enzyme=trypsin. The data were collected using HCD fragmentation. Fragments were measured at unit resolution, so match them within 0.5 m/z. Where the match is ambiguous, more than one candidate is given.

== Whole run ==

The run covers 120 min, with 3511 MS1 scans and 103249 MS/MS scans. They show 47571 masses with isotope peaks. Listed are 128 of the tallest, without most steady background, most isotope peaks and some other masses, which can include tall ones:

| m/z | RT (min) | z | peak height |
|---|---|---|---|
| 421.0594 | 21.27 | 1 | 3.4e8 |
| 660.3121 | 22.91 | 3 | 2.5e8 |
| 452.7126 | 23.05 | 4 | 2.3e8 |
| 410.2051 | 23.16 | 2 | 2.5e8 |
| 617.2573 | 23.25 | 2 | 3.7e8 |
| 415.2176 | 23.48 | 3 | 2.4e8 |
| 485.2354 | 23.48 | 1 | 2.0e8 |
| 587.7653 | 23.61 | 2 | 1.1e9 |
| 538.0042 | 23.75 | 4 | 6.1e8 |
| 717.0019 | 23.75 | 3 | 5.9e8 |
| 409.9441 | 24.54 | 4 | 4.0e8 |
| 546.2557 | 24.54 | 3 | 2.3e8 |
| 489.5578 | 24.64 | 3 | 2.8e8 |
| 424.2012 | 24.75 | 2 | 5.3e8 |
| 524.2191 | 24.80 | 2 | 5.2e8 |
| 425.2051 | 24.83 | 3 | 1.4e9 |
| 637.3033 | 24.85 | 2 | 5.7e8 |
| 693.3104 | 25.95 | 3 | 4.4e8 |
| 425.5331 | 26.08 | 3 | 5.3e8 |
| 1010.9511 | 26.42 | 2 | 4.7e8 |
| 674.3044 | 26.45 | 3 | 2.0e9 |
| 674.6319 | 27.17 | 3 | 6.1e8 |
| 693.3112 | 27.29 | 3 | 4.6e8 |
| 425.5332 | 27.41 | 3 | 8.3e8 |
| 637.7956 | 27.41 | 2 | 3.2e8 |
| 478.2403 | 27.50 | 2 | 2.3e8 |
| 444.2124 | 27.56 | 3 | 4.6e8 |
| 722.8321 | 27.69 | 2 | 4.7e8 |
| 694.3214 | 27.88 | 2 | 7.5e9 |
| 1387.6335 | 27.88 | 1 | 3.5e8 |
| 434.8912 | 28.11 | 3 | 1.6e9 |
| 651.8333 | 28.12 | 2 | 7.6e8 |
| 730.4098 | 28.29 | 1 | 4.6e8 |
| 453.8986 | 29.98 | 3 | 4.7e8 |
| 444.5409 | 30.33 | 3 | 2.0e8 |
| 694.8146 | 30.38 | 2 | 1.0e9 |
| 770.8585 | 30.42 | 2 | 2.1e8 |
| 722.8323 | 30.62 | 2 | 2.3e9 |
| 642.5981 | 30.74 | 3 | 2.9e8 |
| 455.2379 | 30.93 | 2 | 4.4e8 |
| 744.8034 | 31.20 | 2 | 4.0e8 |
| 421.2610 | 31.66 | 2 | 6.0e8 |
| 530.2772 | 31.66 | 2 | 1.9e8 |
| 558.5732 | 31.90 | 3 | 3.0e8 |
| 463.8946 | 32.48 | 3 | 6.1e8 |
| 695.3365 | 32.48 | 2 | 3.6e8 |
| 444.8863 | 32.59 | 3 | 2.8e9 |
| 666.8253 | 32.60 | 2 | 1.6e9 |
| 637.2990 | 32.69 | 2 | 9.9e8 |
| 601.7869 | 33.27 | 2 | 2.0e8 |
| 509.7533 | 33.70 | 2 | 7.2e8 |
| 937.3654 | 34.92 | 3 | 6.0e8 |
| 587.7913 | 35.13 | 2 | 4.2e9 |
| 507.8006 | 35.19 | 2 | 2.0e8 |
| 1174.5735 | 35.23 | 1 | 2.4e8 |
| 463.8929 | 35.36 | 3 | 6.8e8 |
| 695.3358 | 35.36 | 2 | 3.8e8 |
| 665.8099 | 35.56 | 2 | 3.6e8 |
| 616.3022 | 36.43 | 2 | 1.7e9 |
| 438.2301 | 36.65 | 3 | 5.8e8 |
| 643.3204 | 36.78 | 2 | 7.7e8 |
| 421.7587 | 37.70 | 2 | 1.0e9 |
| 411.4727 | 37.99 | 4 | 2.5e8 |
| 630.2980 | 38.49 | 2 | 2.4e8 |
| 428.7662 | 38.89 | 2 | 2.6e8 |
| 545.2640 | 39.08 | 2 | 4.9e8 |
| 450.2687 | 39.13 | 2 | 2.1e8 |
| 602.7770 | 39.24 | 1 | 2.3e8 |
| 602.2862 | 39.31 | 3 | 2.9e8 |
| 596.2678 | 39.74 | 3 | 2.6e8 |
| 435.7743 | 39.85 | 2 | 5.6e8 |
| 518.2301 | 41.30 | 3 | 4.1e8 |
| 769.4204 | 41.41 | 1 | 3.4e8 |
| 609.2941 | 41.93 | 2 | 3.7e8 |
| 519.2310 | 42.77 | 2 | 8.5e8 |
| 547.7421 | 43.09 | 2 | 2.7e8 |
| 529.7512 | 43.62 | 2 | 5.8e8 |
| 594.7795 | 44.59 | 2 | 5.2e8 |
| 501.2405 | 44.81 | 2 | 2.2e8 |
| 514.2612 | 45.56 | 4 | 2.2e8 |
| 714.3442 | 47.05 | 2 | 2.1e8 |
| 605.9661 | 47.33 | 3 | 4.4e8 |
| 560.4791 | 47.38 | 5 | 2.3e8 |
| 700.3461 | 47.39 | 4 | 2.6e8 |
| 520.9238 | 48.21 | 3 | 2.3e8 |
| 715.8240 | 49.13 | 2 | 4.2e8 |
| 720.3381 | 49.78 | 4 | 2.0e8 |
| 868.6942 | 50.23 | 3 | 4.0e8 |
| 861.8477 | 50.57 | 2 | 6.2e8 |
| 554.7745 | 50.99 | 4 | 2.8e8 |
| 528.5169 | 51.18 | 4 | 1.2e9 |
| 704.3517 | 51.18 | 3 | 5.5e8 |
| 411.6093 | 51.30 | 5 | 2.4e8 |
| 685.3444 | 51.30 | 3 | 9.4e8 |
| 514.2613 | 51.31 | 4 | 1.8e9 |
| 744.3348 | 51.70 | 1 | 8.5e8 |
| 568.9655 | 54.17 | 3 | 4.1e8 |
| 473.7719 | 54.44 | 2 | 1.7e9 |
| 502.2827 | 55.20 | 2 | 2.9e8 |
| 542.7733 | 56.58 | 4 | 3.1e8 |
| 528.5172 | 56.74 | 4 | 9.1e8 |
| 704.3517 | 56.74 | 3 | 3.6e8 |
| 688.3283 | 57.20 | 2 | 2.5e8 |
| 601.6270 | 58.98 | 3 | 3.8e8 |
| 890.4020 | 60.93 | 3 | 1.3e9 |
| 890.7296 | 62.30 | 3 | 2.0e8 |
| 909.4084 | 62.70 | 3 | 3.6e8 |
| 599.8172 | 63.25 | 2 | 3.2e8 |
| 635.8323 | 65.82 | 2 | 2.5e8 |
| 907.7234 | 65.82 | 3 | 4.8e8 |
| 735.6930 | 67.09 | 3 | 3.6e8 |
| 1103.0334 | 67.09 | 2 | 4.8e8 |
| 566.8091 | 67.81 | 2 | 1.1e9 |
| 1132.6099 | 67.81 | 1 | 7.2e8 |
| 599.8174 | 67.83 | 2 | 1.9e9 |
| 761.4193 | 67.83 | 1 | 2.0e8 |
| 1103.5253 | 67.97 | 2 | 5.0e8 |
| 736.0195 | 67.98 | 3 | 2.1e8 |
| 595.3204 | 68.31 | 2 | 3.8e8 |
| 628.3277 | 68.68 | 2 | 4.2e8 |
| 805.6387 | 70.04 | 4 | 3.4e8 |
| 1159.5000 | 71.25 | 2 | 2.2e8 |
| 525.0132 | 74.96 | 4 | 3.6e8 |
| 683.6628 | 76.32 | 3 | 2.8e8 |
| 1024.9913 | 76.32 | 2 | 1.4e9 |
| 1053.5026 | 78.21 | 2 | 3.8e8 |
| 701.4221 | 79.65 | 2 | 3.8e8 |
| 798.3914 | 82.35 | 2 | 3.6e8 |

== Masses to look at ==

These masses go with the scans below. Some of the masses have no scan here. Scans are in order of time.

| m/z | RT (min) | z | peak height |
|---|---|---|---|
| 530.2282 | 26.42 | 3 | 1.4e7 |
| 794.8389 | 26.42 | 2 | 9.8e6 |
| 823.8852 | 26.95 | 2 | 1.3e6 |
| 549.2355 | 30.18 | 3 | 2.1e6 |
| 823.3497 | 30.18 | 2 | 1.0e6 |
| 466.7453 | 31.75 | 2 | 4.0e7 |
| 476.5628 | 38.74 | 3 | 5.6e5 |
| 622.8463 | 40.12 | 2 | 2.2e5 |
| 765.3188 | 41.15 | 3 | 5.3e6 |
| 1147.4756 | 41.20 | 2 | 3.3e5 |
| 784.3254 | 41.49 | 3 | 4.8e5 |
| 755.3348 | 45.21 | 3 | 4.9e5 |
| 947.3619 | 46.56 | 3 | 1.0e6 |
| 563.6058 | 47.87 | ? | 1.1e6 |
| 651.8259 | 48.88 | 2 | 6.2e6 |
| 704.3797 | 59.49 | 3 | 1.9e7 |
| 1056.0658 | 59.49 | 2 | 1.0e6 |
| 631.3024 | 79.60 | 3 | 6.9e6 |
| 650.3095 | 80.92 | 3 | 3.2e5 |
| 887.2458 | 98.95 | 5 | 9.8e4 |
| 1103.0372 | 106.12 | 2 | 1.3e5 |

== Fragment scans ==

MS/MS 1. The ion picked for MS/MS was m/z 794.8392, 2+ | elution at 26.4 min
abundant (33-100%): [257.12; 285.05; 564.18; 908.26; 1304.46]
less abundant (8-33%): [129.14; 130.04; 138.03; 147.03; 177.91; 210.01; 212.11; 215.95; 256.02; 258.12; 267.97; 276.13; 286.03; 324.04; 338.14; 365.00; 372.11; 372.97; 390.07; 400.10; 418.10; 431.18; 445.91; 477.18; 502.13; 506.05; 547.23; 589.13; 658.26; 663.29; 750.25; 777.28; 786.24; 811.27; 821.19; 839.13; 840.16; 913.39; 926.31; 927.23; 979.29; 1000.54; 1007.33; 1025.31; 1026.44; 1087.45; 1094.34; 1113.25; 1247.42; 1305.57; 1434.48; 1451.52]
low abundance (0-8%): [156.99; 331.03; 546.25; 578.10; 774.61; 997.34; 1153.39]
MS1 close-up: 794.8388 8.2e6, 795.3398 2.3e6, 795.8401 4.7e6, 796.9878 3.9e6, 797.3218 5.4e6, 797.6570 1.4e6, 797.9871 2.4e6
Rank 1: HFGC(+57.02)SSYSVSSNEK (almost certain)
Peak identities: 147.03 -> y1+, 257.12 -> a2+, 276.13 -> y2+, 285.05 -> b2+, 324.04 -> b3-H2O+, 372.11 -> y3-H2O+, 390.07 -> y3+, 477.18 -> y4+, 502.13 -> b4+, 546.25 -> y5-H2O+, 547.23 -> y5-NH3+, 564.18 -> y5+, 589.13 -> b5+, 658.26 -> b6-H2O+, 663.29 -> y6+, 750.25 -> y7+, 811.27 -> a7+, 821.19 -> b7-H2O+, 839.13 -> b7+, 908.26 -> b8-H2O+, 913.39 -> y8+, 926.31 -> b8+, 927.23 -> b8+ M+1, 997.34 -> a9+, 1007.33 -> b9-H2O+, 1025.31 -> b9+, 1087.45 -> y10+, 1094.34 -> b10-H2O+, 1247.42 -> y11+, 1304.46 -> y12+, 1305.57 -> y12+ M+1, 1434.48 -> y13-NH3+, 1451.52 -> y13+

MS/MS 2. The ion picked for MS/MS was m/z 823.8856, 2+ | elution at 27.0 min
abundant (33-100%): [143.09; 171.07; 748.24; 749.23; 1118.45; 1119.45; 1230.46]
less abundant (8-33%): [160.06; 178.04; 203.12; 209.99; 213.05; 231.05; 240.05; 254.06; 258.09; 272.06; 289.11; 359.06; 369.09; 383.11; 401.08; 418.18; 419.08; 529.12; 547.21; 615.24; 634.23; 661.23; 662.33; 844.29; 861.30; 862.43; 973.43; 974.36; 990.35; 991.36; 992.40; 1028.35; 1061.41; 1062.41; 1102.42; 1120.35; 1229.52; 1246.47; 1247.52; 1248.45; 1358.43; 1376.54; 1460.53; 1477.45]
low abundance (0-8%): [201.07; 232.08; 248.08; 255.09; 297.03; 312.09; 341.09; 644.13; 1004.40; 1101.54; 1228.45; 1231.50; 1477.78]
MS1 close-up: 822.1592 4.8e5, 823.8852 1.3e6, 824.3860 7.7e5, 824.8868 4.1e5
Rank 1: AVTEQGAELSNEERN (almost certain)
Peak identities: 143.09 -> a2+, 171.07 -> b2+, 254.06 -> b3-H2O+, 272.06 -> b3+, 289.11 -> y2+, 383.11 -> b4-H2O+, 401.08 -> b4+ or y3-NH3+, 418.18 -> y3+, 529.12 -> b5+ or y4-H2O+, 547.21 -> y4+, 644.13 -> y5-NH3+, 661.23 -> y5+, 662.33 -> y5+ M+1, 748.24 -> y6+, 844.29 -> y7-NH3+, 861.30 -> y7+, 973.43 -> y8-NH3+, 990.35 -> y8+, 1061.41 -> y9+, 1101.54 -> y10-NH3+, 1118.45 -> y10+, 1228.45 -> y11-H2O+, 1229.52 -> b12+, 1246.47 -> y11+, 1358.43 -> b13+ or y12-NH3+

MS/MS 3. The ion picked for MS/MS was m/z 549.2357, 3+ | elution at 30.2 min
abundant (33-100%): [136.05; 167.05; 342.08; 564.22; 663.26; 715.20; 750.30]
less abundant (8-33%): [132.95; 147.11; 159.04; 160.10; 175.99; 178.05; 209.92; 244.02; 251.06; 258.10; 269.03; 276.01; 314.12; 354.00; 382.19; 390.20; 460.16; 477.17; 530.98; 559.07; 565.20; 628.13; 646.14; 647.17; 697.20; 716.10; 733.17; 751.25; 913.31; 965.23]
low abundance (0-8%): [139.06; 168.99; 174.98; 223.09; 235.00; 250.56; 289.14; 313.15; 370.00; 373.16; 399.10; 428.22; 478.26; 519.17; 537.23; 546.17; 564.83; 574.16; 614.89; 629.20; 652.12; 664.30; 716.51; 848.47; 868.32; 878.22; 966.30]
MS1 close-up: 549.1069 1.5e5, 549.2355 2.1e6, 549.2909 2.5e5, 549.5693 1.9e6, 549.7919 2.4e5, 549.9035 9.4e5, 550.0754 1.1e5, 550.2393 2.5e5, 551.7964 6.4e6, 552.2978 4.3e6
Rank 1: H(+57.02)FGC(+57.02)SSYSVSSNEK (about even); (+57.02)-HFGC(+57.02)SSYSVSSNEK (less likely)
These differ only in where the modification sits.
Peak identities for the first candidate: 136.05 -> immonium Y, 147.11 -> y1+, 167.05 -> a1+, 258.10 -> y2-H2O+, 276.01 -> y2+, 314.12 -> a2+, 342.08 -> b2+, 373.16 -> y3-NH3+, 390.20 -> y3+, 399.10 -> b3+, 460.16 -> y4-NH3+, 477.17 -> y4+, 478.26 -> y4+ M+1, 546.17 -> y5-H2O+, 559.07 -> b4+, 564.22 -> y5+, 628.13 -> b5-H2O+, 629.20 -> b5-H2O+ M+1, 646.14 -> b5+, 663.26 -> y6+, 664.30 -> y6+ M+1, 715.20 -> b6-H2O+, 716.10 -> b6-H2O+ M+1, 733.17 -> b6+, 750.30 -> y7+ or b13++, 878.22 -> b7-H2O+, 913.31 -> y8+

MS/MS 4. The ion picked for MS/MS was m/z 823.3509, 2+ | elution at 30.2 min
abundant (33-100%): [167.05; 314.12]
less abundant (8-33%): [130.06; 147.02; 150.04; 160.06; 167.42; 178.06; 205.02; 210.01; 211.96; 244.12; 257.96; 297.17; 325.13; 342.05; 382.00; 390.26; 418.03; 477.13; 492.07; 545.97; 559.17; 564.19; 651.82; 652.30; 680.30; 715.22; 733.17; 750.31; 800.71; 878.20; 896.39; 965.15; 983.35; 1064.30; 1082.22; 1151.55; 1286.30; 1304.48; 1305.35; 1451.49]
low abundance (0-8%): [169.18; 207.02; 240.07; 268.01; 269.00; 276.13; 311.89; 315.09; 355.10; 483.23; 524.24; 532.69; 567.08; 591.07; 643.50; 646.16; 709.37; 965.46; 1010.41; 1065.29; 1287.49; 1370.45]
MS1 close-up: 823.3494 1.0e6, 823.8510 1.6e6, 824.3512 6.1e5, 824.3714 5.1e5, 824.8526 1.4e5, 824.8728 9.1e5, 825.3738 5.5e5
Compared with scan 1, this peptide measures about 57.02 Da heavier. Recurring here: that scan's y1+, y2+, y3+, y4+, y5+, y7+, y12+ and y13+. Moved by the same mass: that scan's b2+ to 342.05, b4+ to 559.17, b5+ to 646.16, b8+ to 983.35.
Rank 1: H(+57.02)FGC(+57.02)SSYSVSSNEK (more likely than not); (+57.02)-HFGC(+57.02)SSYSVSSNEK (less likely)
These differ only in where the modification sits.
Peak identities for the first candidate: 130.06 -> y1-NH3+, 147.02 -> y1+, 167.05 -> a1+, 276.13 -> y2+, 314.12 -> a2+, 325.13 -> b2-NH3+, 342.05 -> b2+, 390.26 -> y3+, 477.13 -> y4+, 559.17 -> b4+, 564.19 -> y5+, 646.16 -> b5+, 715.22 -> b6-H2O+, 733.17 -> b6+, 750.31 -> y7+, 878.20 -> b7-H2O+, 896.39 -> y8-NH3+ or b7+, 965.46 -> b8-H2O+, 983.35 -> b8+, 1064.30 -> b9-H2O+, 1065.29 -> b9-H2O+ M+1, 1304.48 -> y12+, 1305.35 -> y12+ M+1, 1370.45 -> b12+, 1451.49 -> y13+

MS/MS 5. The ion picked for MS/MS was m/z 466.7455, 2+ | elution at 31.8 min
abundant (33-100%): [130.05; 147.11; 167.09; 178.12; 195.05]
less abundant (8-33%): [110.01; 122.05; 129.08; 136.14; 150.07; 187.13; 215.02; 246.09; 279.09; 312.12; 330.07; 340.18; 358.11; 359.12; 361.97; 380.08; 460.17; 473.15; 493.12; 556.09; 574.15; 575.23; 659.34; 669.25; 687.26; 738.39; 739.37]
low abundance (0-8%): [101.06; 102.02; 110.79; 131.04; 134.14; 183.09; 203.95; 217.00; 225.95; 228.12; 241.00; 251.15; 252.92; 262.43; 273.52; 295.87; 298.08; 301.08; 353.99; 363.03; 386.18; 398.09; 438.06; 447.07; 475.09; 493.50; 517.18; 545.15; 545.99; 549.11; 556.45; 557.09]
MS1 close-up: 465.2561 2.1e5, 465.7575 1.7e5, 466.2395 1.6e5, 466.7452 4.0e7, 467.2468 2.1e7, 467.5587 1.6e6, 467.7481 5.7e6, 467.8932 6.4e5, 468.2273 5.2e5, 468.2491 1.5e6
Rank 1: GHYDTLVK (almost certain)
Peak identities: 110.01 -> immonium H, 129.08 -> y1-H2O+, 130.05 -> y1-NH3+, 136.14 -> immonium Y, 147.11 -> y1+, 167.09 -> a2+, 195.05 -> b2+, 228.12 -> y2-H2O+, 246.09 -> y2+, 330.07 -> a3+, 340.18 -> b3-H2O+, 358.11 -> b3+, 460.17 -> y4+, 473.15 -> b4+, 556.09 -> b5-H2O+, 574.15 -> b5+, 669.25 -> b6-H2O+, 687.26 -> b6+, 738.39 -> y6+

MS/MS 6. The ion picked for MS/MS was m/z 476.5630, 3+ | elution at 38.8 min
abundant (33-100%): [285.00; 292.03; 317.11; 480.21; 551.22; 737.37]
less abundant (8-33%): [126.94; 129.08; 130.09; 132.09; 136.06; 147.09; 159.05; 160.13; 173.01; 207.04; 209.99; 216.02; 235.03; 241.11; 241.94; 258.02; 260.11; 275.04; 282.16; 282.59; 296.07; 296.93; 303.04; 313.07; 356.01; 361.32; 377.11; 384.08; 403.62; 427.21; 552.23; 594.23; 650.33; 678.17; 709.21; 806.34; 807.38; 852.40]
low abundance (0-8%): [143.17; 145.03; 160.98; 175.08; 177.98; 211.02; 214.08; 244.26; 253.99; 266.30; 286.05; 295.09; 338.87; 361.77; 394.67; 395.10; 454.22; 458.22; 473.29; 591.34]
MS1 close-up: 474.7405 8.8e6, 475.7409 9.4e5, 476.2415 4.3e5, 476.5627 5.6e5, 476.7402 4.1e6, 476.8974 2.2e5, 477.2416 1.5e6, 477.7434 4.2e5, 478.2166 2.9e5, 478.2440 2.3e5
Rank 1: (+57.02)-GC(+57.02)SFLPDQYRK (less likely)
Peak identities: 129.08 -> y1-H2O+, 136.06 -> immonium Y, 147.09 -> y1+, 275.04 -> b2+, 303.04 -> y2+, 394.67 -> y6-H2O++, 403.62 -> y6++, 594.23 -> y4+, 709.21 -> y5+, 806.34 -> y6+, 807.38 -> y6+ M+1

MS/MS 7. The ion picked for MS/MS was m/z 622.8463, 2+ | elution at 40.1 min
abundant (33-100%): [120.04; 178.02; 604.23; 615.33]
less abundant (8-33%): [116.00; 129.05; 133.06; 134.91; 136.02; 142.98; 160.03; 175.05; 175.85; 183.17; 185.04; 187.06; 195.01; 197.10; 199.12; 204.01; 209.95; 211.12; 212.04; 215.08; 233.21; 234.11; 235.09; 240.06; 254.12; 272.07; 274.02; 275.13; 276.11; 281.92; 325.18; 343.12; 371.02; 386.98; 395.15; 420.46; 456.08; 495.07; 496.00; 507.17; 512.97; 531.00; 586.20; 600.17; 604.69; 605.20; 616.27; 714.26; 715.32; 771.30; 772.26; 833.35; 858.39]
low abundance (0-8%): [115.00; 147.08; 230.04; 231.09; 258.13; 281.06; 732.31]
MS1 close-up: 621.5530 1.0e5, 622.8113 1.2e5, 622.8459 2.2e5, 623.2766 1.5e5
Rank 1: QAVLTQPSSVSK (almost certain)
Peak identities: 129.05 -> y1-H2O+, 147.08 -> y1+, 234.11 -> y2+, 281.06 -> b3-H2O+, 395.15 -> b4-NH3+, 507.17 -> y5+, 604.23 -> y6+, 715.32 -> y7-NH3+, 732.31 -> y7+, 833.35 -> y8+

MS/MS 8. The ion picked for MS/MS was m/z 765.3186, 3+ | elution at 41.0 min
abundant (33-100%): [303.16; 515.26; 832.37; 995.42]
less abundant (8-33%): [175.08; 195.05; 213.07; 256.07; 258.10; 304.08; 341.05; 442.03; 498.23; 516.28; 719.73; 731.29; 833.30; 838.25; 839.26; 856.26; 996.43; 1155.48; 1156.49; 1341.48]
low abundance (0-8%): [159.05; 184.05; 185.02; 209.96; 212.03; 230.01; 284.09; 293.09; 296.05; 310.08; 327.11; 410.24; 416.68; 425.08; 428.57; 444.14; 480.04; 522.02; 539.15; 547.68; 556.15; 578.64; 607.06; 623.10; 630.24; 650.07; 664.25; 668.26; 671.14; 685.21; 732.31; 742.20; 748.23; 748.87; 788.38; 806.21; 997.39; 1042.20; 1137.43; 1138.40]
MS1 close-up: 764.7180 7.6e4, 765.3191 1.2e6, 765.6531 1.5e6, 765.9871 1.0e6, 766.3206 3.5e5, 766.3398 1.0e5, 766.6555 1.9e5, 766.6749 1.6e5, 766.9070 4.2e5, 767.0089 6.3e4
Rank 1: NPDNDENGPWC(+57.02)YTTDPDKR (almost certain)
Peak identities: 159.05 -> immonium W, 175.08 -> y1+, 184.05 -> a2+, 195.05 -> b2-NH3+, 212.03 -> b2+, 258.10 -> y4++, 303.16 -> y2+, 310.08 -> b3-NH3+, 327.11 -> b3+, 416.68 -> y7++, 498.23 -> y4-NH3+ or y8++, 515.26 -> y4+, 516.28 -> y4+ M+1, 539.15 -> b5-NH3+, 556.15 -> b5+, 630.24 -> y5+, 668.26 -> b6-NH3+, 685.21 -> b6+, 719.73 -> y11++, 731.29 -> y6+, 732.31 -> y6+ M+1, 748.23 -> y12++, 832.37 -> y7+, 833.30 -> y7+ M+1, 838.25 -> b8-H2O+, 839.26 -> b8-NH3+, 856.26 -> b8+, 995.42 -> y8+, 1137.43 -> y9-H2O+, 1138.40 -> y9-NH3+, 1155.48 -> y9+, 1156.49 -> y9+ M+1, 1341.48 -> y10+

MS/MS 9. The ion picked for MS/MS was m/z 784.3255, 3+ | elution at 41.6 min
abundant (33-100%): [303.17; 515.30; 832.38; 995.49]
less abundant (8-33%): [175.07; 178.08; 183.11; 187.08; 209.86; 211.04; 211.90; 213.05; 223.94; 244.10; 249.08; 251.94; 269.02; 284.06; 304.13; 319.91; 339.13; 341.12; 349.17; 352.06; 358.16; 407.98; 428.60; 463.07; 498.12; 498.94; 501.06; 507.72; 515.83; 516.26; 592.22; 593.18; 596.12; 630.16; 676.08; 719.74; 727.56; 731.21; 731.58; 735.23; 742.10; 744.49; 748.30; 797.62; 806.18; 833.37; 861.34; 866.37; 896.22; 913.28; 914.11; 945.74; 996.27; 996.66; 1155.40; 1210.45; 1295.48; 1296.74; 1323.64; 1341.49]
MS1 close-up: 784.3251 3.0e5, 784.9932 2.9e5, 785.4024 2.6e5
Rank 1: (+57.02)-NPDNDENGPWC(+57.02)YTTDPDKR (about even); NPD(+57.02)NDENGPWC(+57.02)YTTDPDKR (less likely); NPDND(+57.02)ENGPWC(+57.02)YTTDPDKR (less likely)
These differ only in where the modification sits.
Peak identities for the first candidate: 175.07 -> y1+, 209.86 -> y3++, 269.02 -> b2+, 303.17 -> y2+, 515.30 -> y4+, 596.12 -> b5-NH3+, 630.16 -> y5+, 719.74 -> y11++, 727.56 -> y18+++, 731.21 -> y6+, 742.10 -> b6+, 748.30 -> y12++, 832.38 -> y7+, 833.37 -> y7+ M+1, 896.22 -> b8-NH3+, 913.28 -> b8+, 914.11 -> b8+ M+1, 995.49 -> y8+, 1155.40 -> y9+, 1341.49 -> y10+

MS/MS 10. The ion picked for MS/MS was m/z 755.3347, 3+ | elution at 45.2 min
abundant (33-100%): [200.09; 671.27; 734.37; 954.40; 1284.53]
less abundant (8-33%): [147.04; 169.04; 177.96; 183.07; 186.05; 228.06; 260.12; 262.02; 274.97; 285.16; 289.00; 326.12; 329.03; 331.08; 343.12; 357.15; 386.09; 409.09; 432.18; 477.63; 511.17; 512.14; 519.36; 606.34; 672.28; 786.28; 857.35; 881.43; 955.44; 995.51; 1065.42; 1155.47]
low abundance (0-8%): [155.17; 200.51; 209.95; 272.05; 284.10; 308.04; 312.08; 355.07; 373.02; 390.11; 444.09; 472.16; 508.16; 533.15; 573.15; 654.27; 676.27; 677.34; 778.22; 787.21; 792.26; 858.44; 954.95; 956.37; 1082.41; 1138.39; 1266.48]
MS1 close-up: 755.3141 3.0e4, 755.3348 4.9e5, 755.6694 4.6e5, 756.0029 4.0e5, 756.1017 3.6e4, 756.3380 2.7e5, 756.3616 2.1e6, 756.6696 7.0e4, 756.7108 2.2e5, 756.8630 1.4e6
Rank 1: GQVTC(+57.02)FVETC(+57.02)QPADC(+57.02)PAPAR (almost certain)
Peak identities: 169.04 -> b2-NH3+, 186.05 -> b2+, 228.06 -> y2-H2O+, 285.16 -> b3+, 326.12 -> y3-NH3+, 343.12 -> y3+, 386.09 -> b4+, 477.63 -> y9++, 511.17 -> y5+, 512.14 -> y5+ M+1, 654.27 -> y6-NH3+, 671.27 -> y6+, 676.27 -> b6-NH3+, 786.28 -> y7+, 787.21 -> y7+ M+1, 792.26 -> b7+, 857.35 -> y8+, 858.44 -> y8+ M+1, 954.40 -> y9+, 1065.42 -> y10-NH3+, 1082.41 -> y10+

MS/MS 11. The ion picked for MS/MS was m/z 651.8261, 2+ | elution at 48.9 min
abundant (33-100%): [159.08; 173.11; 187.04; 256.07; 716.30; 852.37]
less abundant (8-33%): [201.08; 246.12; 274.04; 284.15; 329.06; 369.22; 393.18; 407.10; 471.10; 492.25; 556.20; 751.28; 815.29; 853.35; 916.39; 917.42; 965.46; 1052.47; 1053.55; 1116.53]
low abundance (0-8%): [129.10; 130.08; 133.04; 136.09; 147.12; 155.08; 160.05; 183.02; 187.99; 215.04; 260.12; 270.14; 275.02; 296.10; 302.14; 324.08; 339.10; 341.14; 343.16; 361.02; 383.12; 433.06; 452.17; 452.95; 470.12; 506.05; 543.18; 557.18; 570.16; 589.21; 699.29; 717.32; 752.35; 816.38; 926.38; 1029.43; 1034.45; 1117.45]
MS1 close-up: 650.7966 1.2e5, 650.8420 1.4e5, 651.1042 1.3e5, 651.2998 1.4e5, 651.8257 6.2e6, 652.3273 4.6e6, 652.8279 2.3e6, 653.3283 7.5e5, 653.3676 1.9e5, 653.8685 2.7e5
Rank 1: SVSLTVC(+57.02)YM(+15.99)VK (almost certain)
Peak identities: 129.10 -> y1-H2O+, 130.08 -> y1-NH3+, 136.09 -> immonium Y, 147.12 -> y1+, 159.08 -> a2+, 187.04 -> b2+, 246.12 -> y2+ or a3+, 256.07 -> b3-H2O+, 274.04 -> b3+, 369.22 -> b4-H2O+, 393.18 -> y3+, 470.12 -> b5-H2O+, 556.20 -> y4+, 557.18 -> y4+ M+1, 699.29 -> y5-NH3+, 716.30 -> y5+, 717.32 -> y5+ M+1, 815.29 -> y6+, 816.38 -> y6+ M+1, 916.39 -> y7+, 917.42 -> y7+ M+1, 1116.53 -> y9+, 1117.45 -> y9+ M+1

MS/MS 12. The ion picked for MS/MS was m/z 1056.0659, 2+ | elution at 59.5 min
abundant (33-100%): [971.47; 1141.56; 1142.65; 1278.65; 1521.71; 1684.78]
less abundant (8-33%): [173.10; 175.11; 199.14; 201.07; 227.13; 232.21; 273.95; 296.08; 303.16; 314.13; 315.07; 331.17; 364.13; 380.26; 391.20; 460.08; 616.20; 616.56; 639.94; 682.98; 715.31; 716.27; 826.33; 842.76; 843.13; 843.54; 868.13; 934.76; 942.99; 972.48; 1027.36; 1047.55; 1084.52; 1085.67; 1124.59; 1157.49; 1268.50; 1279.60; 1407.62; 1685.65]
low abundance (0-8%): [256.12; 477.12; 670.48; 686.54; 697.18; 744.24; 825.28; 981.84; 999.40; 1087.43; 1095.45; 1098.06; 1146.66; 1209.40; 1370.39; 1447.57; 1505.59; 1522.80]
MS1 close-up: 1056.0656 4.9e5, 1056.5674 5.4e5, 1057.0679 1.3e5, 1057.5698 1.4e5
Rank 1: LLSIYNEHGIQQVGVEVGR (almost certain)
Peak identities: 175.11 -> y1+, 199.14 -> a2+, 227.13 -> b2+, 232.21 -> y2+, 296.08 -> b3-H2O+, 314.13 -> b3+, 331.17 -> y3+, 460.08 -> y4+, 477.12 -> y9-H2O++, 616.20 -> y6+, 639.94 -> y12++, 715.31 -> y7+, 716.27 -> y7+ M+1, 825.28 -> y8-H2O+, 826.33 -> y8-NH3+ or b15++, 842.76 -> y15++, 843.54 -> y8+, 942.99 -> y17++, 971.47 -> y9+, 972.48 -> y9+ M+1, 1027.36 -> b9+, 1084.52 -> y10+, 1085.67 -> y10+ M+1, 1124.59 -> y11-NH3+, 1141.56 -> y11+, 1142.65 -> y11+ M+1, 1268.50 -> b11+, 1278.65 -> y12+, 1279.60 -> y12+ M+1, 1407.62 -> y13+, 1521.71 -> y14+, 1522.80 -> y14+ M+1, 1684.78 -> y15+, 1685.65 -> y15+ M+1

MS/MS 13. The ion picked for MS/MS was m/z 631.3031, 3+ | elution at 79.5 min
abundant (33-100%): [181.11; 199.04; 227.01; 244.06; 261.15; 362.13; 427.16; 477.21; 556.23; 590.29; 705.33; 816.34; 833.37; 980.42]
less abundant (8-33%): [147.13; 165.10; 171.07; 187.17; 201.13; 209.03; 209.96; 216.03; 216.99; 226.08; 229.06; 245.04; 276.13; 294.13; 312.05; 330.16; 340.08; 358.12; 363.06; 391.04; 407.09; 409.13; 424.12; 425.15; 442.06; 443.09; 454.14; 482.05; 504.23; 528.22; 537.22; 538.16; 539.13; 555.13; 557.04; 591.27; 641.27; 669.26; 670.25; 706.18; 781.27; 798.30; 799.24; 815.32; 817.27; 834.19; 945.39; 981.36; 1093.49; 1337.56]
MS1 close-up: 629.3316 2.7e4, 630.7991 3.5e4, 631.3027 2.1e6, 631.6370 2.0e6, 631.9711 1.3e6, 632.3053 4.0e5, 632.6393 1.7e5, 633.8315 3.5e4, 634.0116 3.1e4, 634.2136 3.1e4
Rank 1: DQPTIDEIFQDLDTNK (almost certain)
Peak identities: 147.13 -> y1+, 216.03 -> a2+, 226.08 -> b2-H2O+, 227.01 -> b2-NH3+, 244.06 -> b2+, 261.15 -> y2+, 362.13 -> y3+, 363.06 -> y3+ M+1, 424.12 -> b4-H2O+, 442.06 -> b4+, 477.21 -> y4+, 537.22 -> b5-H2O+, 555.13 -> b5+, 590.29 -> y5+, 591.27 -> y5+ M+1, 669.26 -> y11++, 705.33 -> y6+, 706.18 -> y6+ M+1, 781.27 -> b7-H2O+, 799.24 -> b7+, 815.32 -> y7-H2O+, 816.34 -> b14++, 833.37 -> y7+, 834.19 -> y7+ M+1, 980.42 -> y8+, 981.36 -> y8+ M+1, 1093.49 -> y9+, 1337.56 -> y11+

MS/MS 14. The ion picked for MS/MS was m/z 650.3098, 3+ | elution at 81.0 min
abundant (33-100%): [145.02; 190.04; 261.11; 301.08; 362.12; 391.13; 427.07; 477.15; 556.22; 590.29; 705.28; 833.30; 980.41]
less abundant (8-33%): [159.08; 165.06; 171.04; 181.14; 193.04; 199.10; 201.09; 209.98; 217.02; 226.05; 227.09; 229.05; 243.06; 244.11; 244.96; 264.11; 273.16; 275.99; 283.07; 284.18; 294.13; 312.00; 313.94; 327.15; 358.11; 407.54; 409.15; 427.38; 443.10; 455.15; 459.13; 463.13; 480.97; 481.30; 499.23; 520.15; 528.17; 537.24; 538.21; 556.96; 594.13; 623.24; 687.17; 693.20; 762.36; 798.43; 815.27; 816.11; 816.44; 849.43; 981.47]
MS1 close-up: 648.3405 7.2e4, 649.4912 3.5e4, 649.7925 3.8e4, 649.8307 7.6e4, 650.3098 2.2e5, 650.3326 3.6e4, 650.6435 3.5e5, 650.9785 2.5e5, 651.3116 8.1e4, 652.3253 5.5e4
Compared with scan 13, this peptide measures about 57.02 Da heavier. The peaks in common include scan 13's y2+, y3+, y4+, y5+, y6+, y7+ and y8+. Moved by the same mass: scan 13's b2+ to 301.08, b4+ to 499.23.
Rank 1: (+57.02)-DQPTIDEIFQDLDTNK (about even); D(+57.02)QPTIDEIFQDLDTNK (less likely)
These differ only in where the modification sits.
Peak identities for the first candidate: 145.02 -> a1+, 243.06 -> y2-H2O+, 244.11 -> y2-NH3+, 261.11 -> y2+, 273.16 -> a2+, 283.07 -> b2-H2O+, 301.08 -> b2+, 362.12 -> y3+, 459.13 -> y4-H2O+, 477.15 -> y4+, 499.23 -> b4+, 590.29 -> y5+, 623.24 -> b10++, 705.28 -> y6+, 833.30 -> y7+, 980.41 -> y8+, 981.47 -> y8+ M+1

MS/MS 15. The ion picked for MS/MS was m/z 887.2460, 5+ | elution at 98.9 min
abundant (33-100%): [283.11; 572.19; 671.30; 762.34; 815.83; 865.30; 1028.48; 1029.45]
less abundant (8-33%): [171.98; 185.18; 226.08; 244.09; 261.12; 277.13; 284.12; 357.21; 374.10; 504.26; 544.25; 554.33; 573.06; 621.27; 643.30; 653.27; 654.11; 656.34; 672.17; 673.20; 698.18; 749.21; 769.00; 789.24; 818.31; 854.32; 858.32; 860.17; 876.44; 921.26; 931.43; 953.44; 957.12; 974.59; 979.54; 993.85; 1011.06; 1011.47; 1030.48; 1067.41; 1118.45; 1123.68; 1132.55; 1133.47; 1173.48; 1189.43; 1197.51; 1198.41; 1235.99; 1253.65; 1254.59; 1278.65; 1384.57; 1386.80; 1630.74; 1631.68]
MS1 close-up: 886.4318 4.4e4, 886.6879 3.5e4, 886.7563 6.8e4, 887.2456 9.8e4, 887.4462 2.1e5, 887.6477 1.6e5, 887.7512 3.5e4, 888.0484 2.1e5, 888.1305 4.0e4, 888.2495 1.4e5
Rank 1: HTDAFVPGQPFELQFLVLENEYQVFVNNKPIC(+57.02)QFAHR (highly likely)
Peak identities: 544.25 -> a5+, 572.19 -> b5+, 573.06 -> b5+ M+1, 643.30 -> a6+, 653.27 -> b6-H2O+, 671.30 -> b6+, 672.17 -> b6+ M+1, 815.83 -> y13++, 818.31 -> y6+, 865.30 -> y14++, 931.43 -> y7+, 953.44 -> b9+, 1011.06 -> y16++, 1028.48 -> y8+, 1029.45 -> y8+ M+1, 1123.68 -> y18-H2O++, 1132.55 -> y18++, 1197.51 -> b11+, 1198.41 -> b11+ M+1, 1253.65 -> y20++ or y10-NH3+, 1384.57 -> y11+, 1630.74 -> y13+

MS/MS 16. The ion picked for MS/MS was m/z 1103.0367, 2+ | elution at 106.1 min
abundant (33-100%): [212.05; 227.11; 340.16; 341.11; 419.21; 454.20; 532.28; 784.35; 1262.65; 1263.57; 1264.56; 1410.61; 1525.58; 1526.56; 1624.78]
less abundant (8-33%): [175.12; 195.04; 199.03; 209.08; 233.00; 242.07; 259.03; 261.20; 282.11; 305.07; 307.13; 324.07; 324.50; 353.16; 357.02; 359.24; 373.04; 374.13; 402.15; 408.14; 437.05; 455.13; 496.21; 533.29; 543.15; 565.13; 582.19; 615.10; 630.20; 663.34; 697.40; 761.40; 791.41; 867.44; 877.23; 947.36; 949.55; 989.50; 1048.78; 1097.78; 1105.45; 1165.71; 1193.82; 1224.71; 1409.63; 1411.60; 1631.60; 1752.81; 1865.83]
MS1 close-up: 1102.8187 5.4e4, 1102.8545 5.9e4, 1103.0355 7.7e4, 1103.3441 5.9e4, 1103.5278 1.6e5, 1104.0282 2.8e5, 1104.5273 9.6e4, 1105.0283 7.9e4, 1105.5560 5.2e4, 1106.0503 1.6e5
Rank 1: NPELQVDFGTGTGQGGDIPFR (highly likely); NPELQVDFGTGTGQGGN(+0.98)IPFR (less likely)
Peak identities for the first candidate: 175.12 -> y1+, 195.04 -> b2-NH3+, 212.05 -> b2+, 305.07 -> y2-NH3+, 324.07 -> b3-NH3+, 341.11 -> b3+, 402.15 -> y3-NH3+, 419.21 -> y3+, 437.05 -> b4-NH3+, 454.20 -> b4+, 532.28 -> y4+, 533.29 -> y4+ M+1, 565.13 -> b5-NH3+, 582.19 -> b5+, 630.20 -> y5-NH3+, 663.34 -> b6-H2O+, 761.40 -> y7+, 867.44 -> y17-H2O++, 1262.65 -> y13+, 1409.63 -> y14+, 1865.83 -> b19-H2O+

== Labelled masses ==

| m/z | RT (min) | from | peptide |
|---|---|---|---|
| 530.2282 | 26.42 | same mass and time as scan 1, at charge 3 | HFGC(+57.02)SSYSVSSNEK |
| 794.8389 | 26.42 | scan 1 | HFGC(+57.02)SSYSVSSNEK |
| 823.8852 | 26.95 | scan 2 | AVTEQGAELSNEERN |
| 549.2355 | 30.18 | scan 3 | H(+57.02)FGC(+57.02)SSYSVSSNEK (only a guess) |
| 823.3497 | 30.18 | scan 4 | H(+57.02)FGC(+57.02)SSYSVSSNEK (site uncertain) |
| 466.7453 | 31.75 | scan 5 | GHYDTLVK |
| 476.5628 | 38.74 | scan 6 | (+57.02)-GC(+57.02)SFLPDQYRK (only a guess) |
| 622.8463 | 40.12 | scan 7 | QAVLTQPSSVSK |
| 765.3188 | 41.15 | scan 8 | NPDNDENGPWC(+57.02)YTTDPDKR |
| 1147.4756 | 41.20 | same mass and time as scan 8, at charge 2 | NPDNDENGPWC(+57.02)YTTDPDKR |
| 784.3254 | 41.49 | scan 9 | (+57.02)-NPDNDENGPWC(+57.02)YTTDPDKR (only a guess) |
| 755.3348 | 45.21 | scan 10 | GQVTC(+57.02)FVETC(+57.02)QPADC(+57.02)PAPAR |
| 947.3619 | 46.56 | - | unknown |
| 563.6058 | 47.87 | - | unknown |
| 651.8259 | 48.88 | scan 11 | SVSLTVC(+57.02)YM(+15.99)VK |
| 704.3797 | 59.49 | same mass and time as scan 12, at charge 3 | LLSIYNEHGIQQVGVEVGR |
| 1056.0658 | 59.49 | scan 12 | LLSIYNEHGIQQVGVEVGR |
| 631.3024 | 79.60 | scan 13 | DQPTIDEIFQDLDTNK |
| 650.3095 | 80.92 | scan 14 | (+57.02)-DQPTIDEIFQDLDTNK (uncertain) |
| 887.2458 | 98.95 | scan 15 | HTDAFVPGQPFELQFLVLENEYQVFVNNKPIC(+57.02)QFAHR |
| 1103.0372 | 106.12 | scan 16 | NPELQVDFGTGTGQGGDIPFR (modification uncertain) |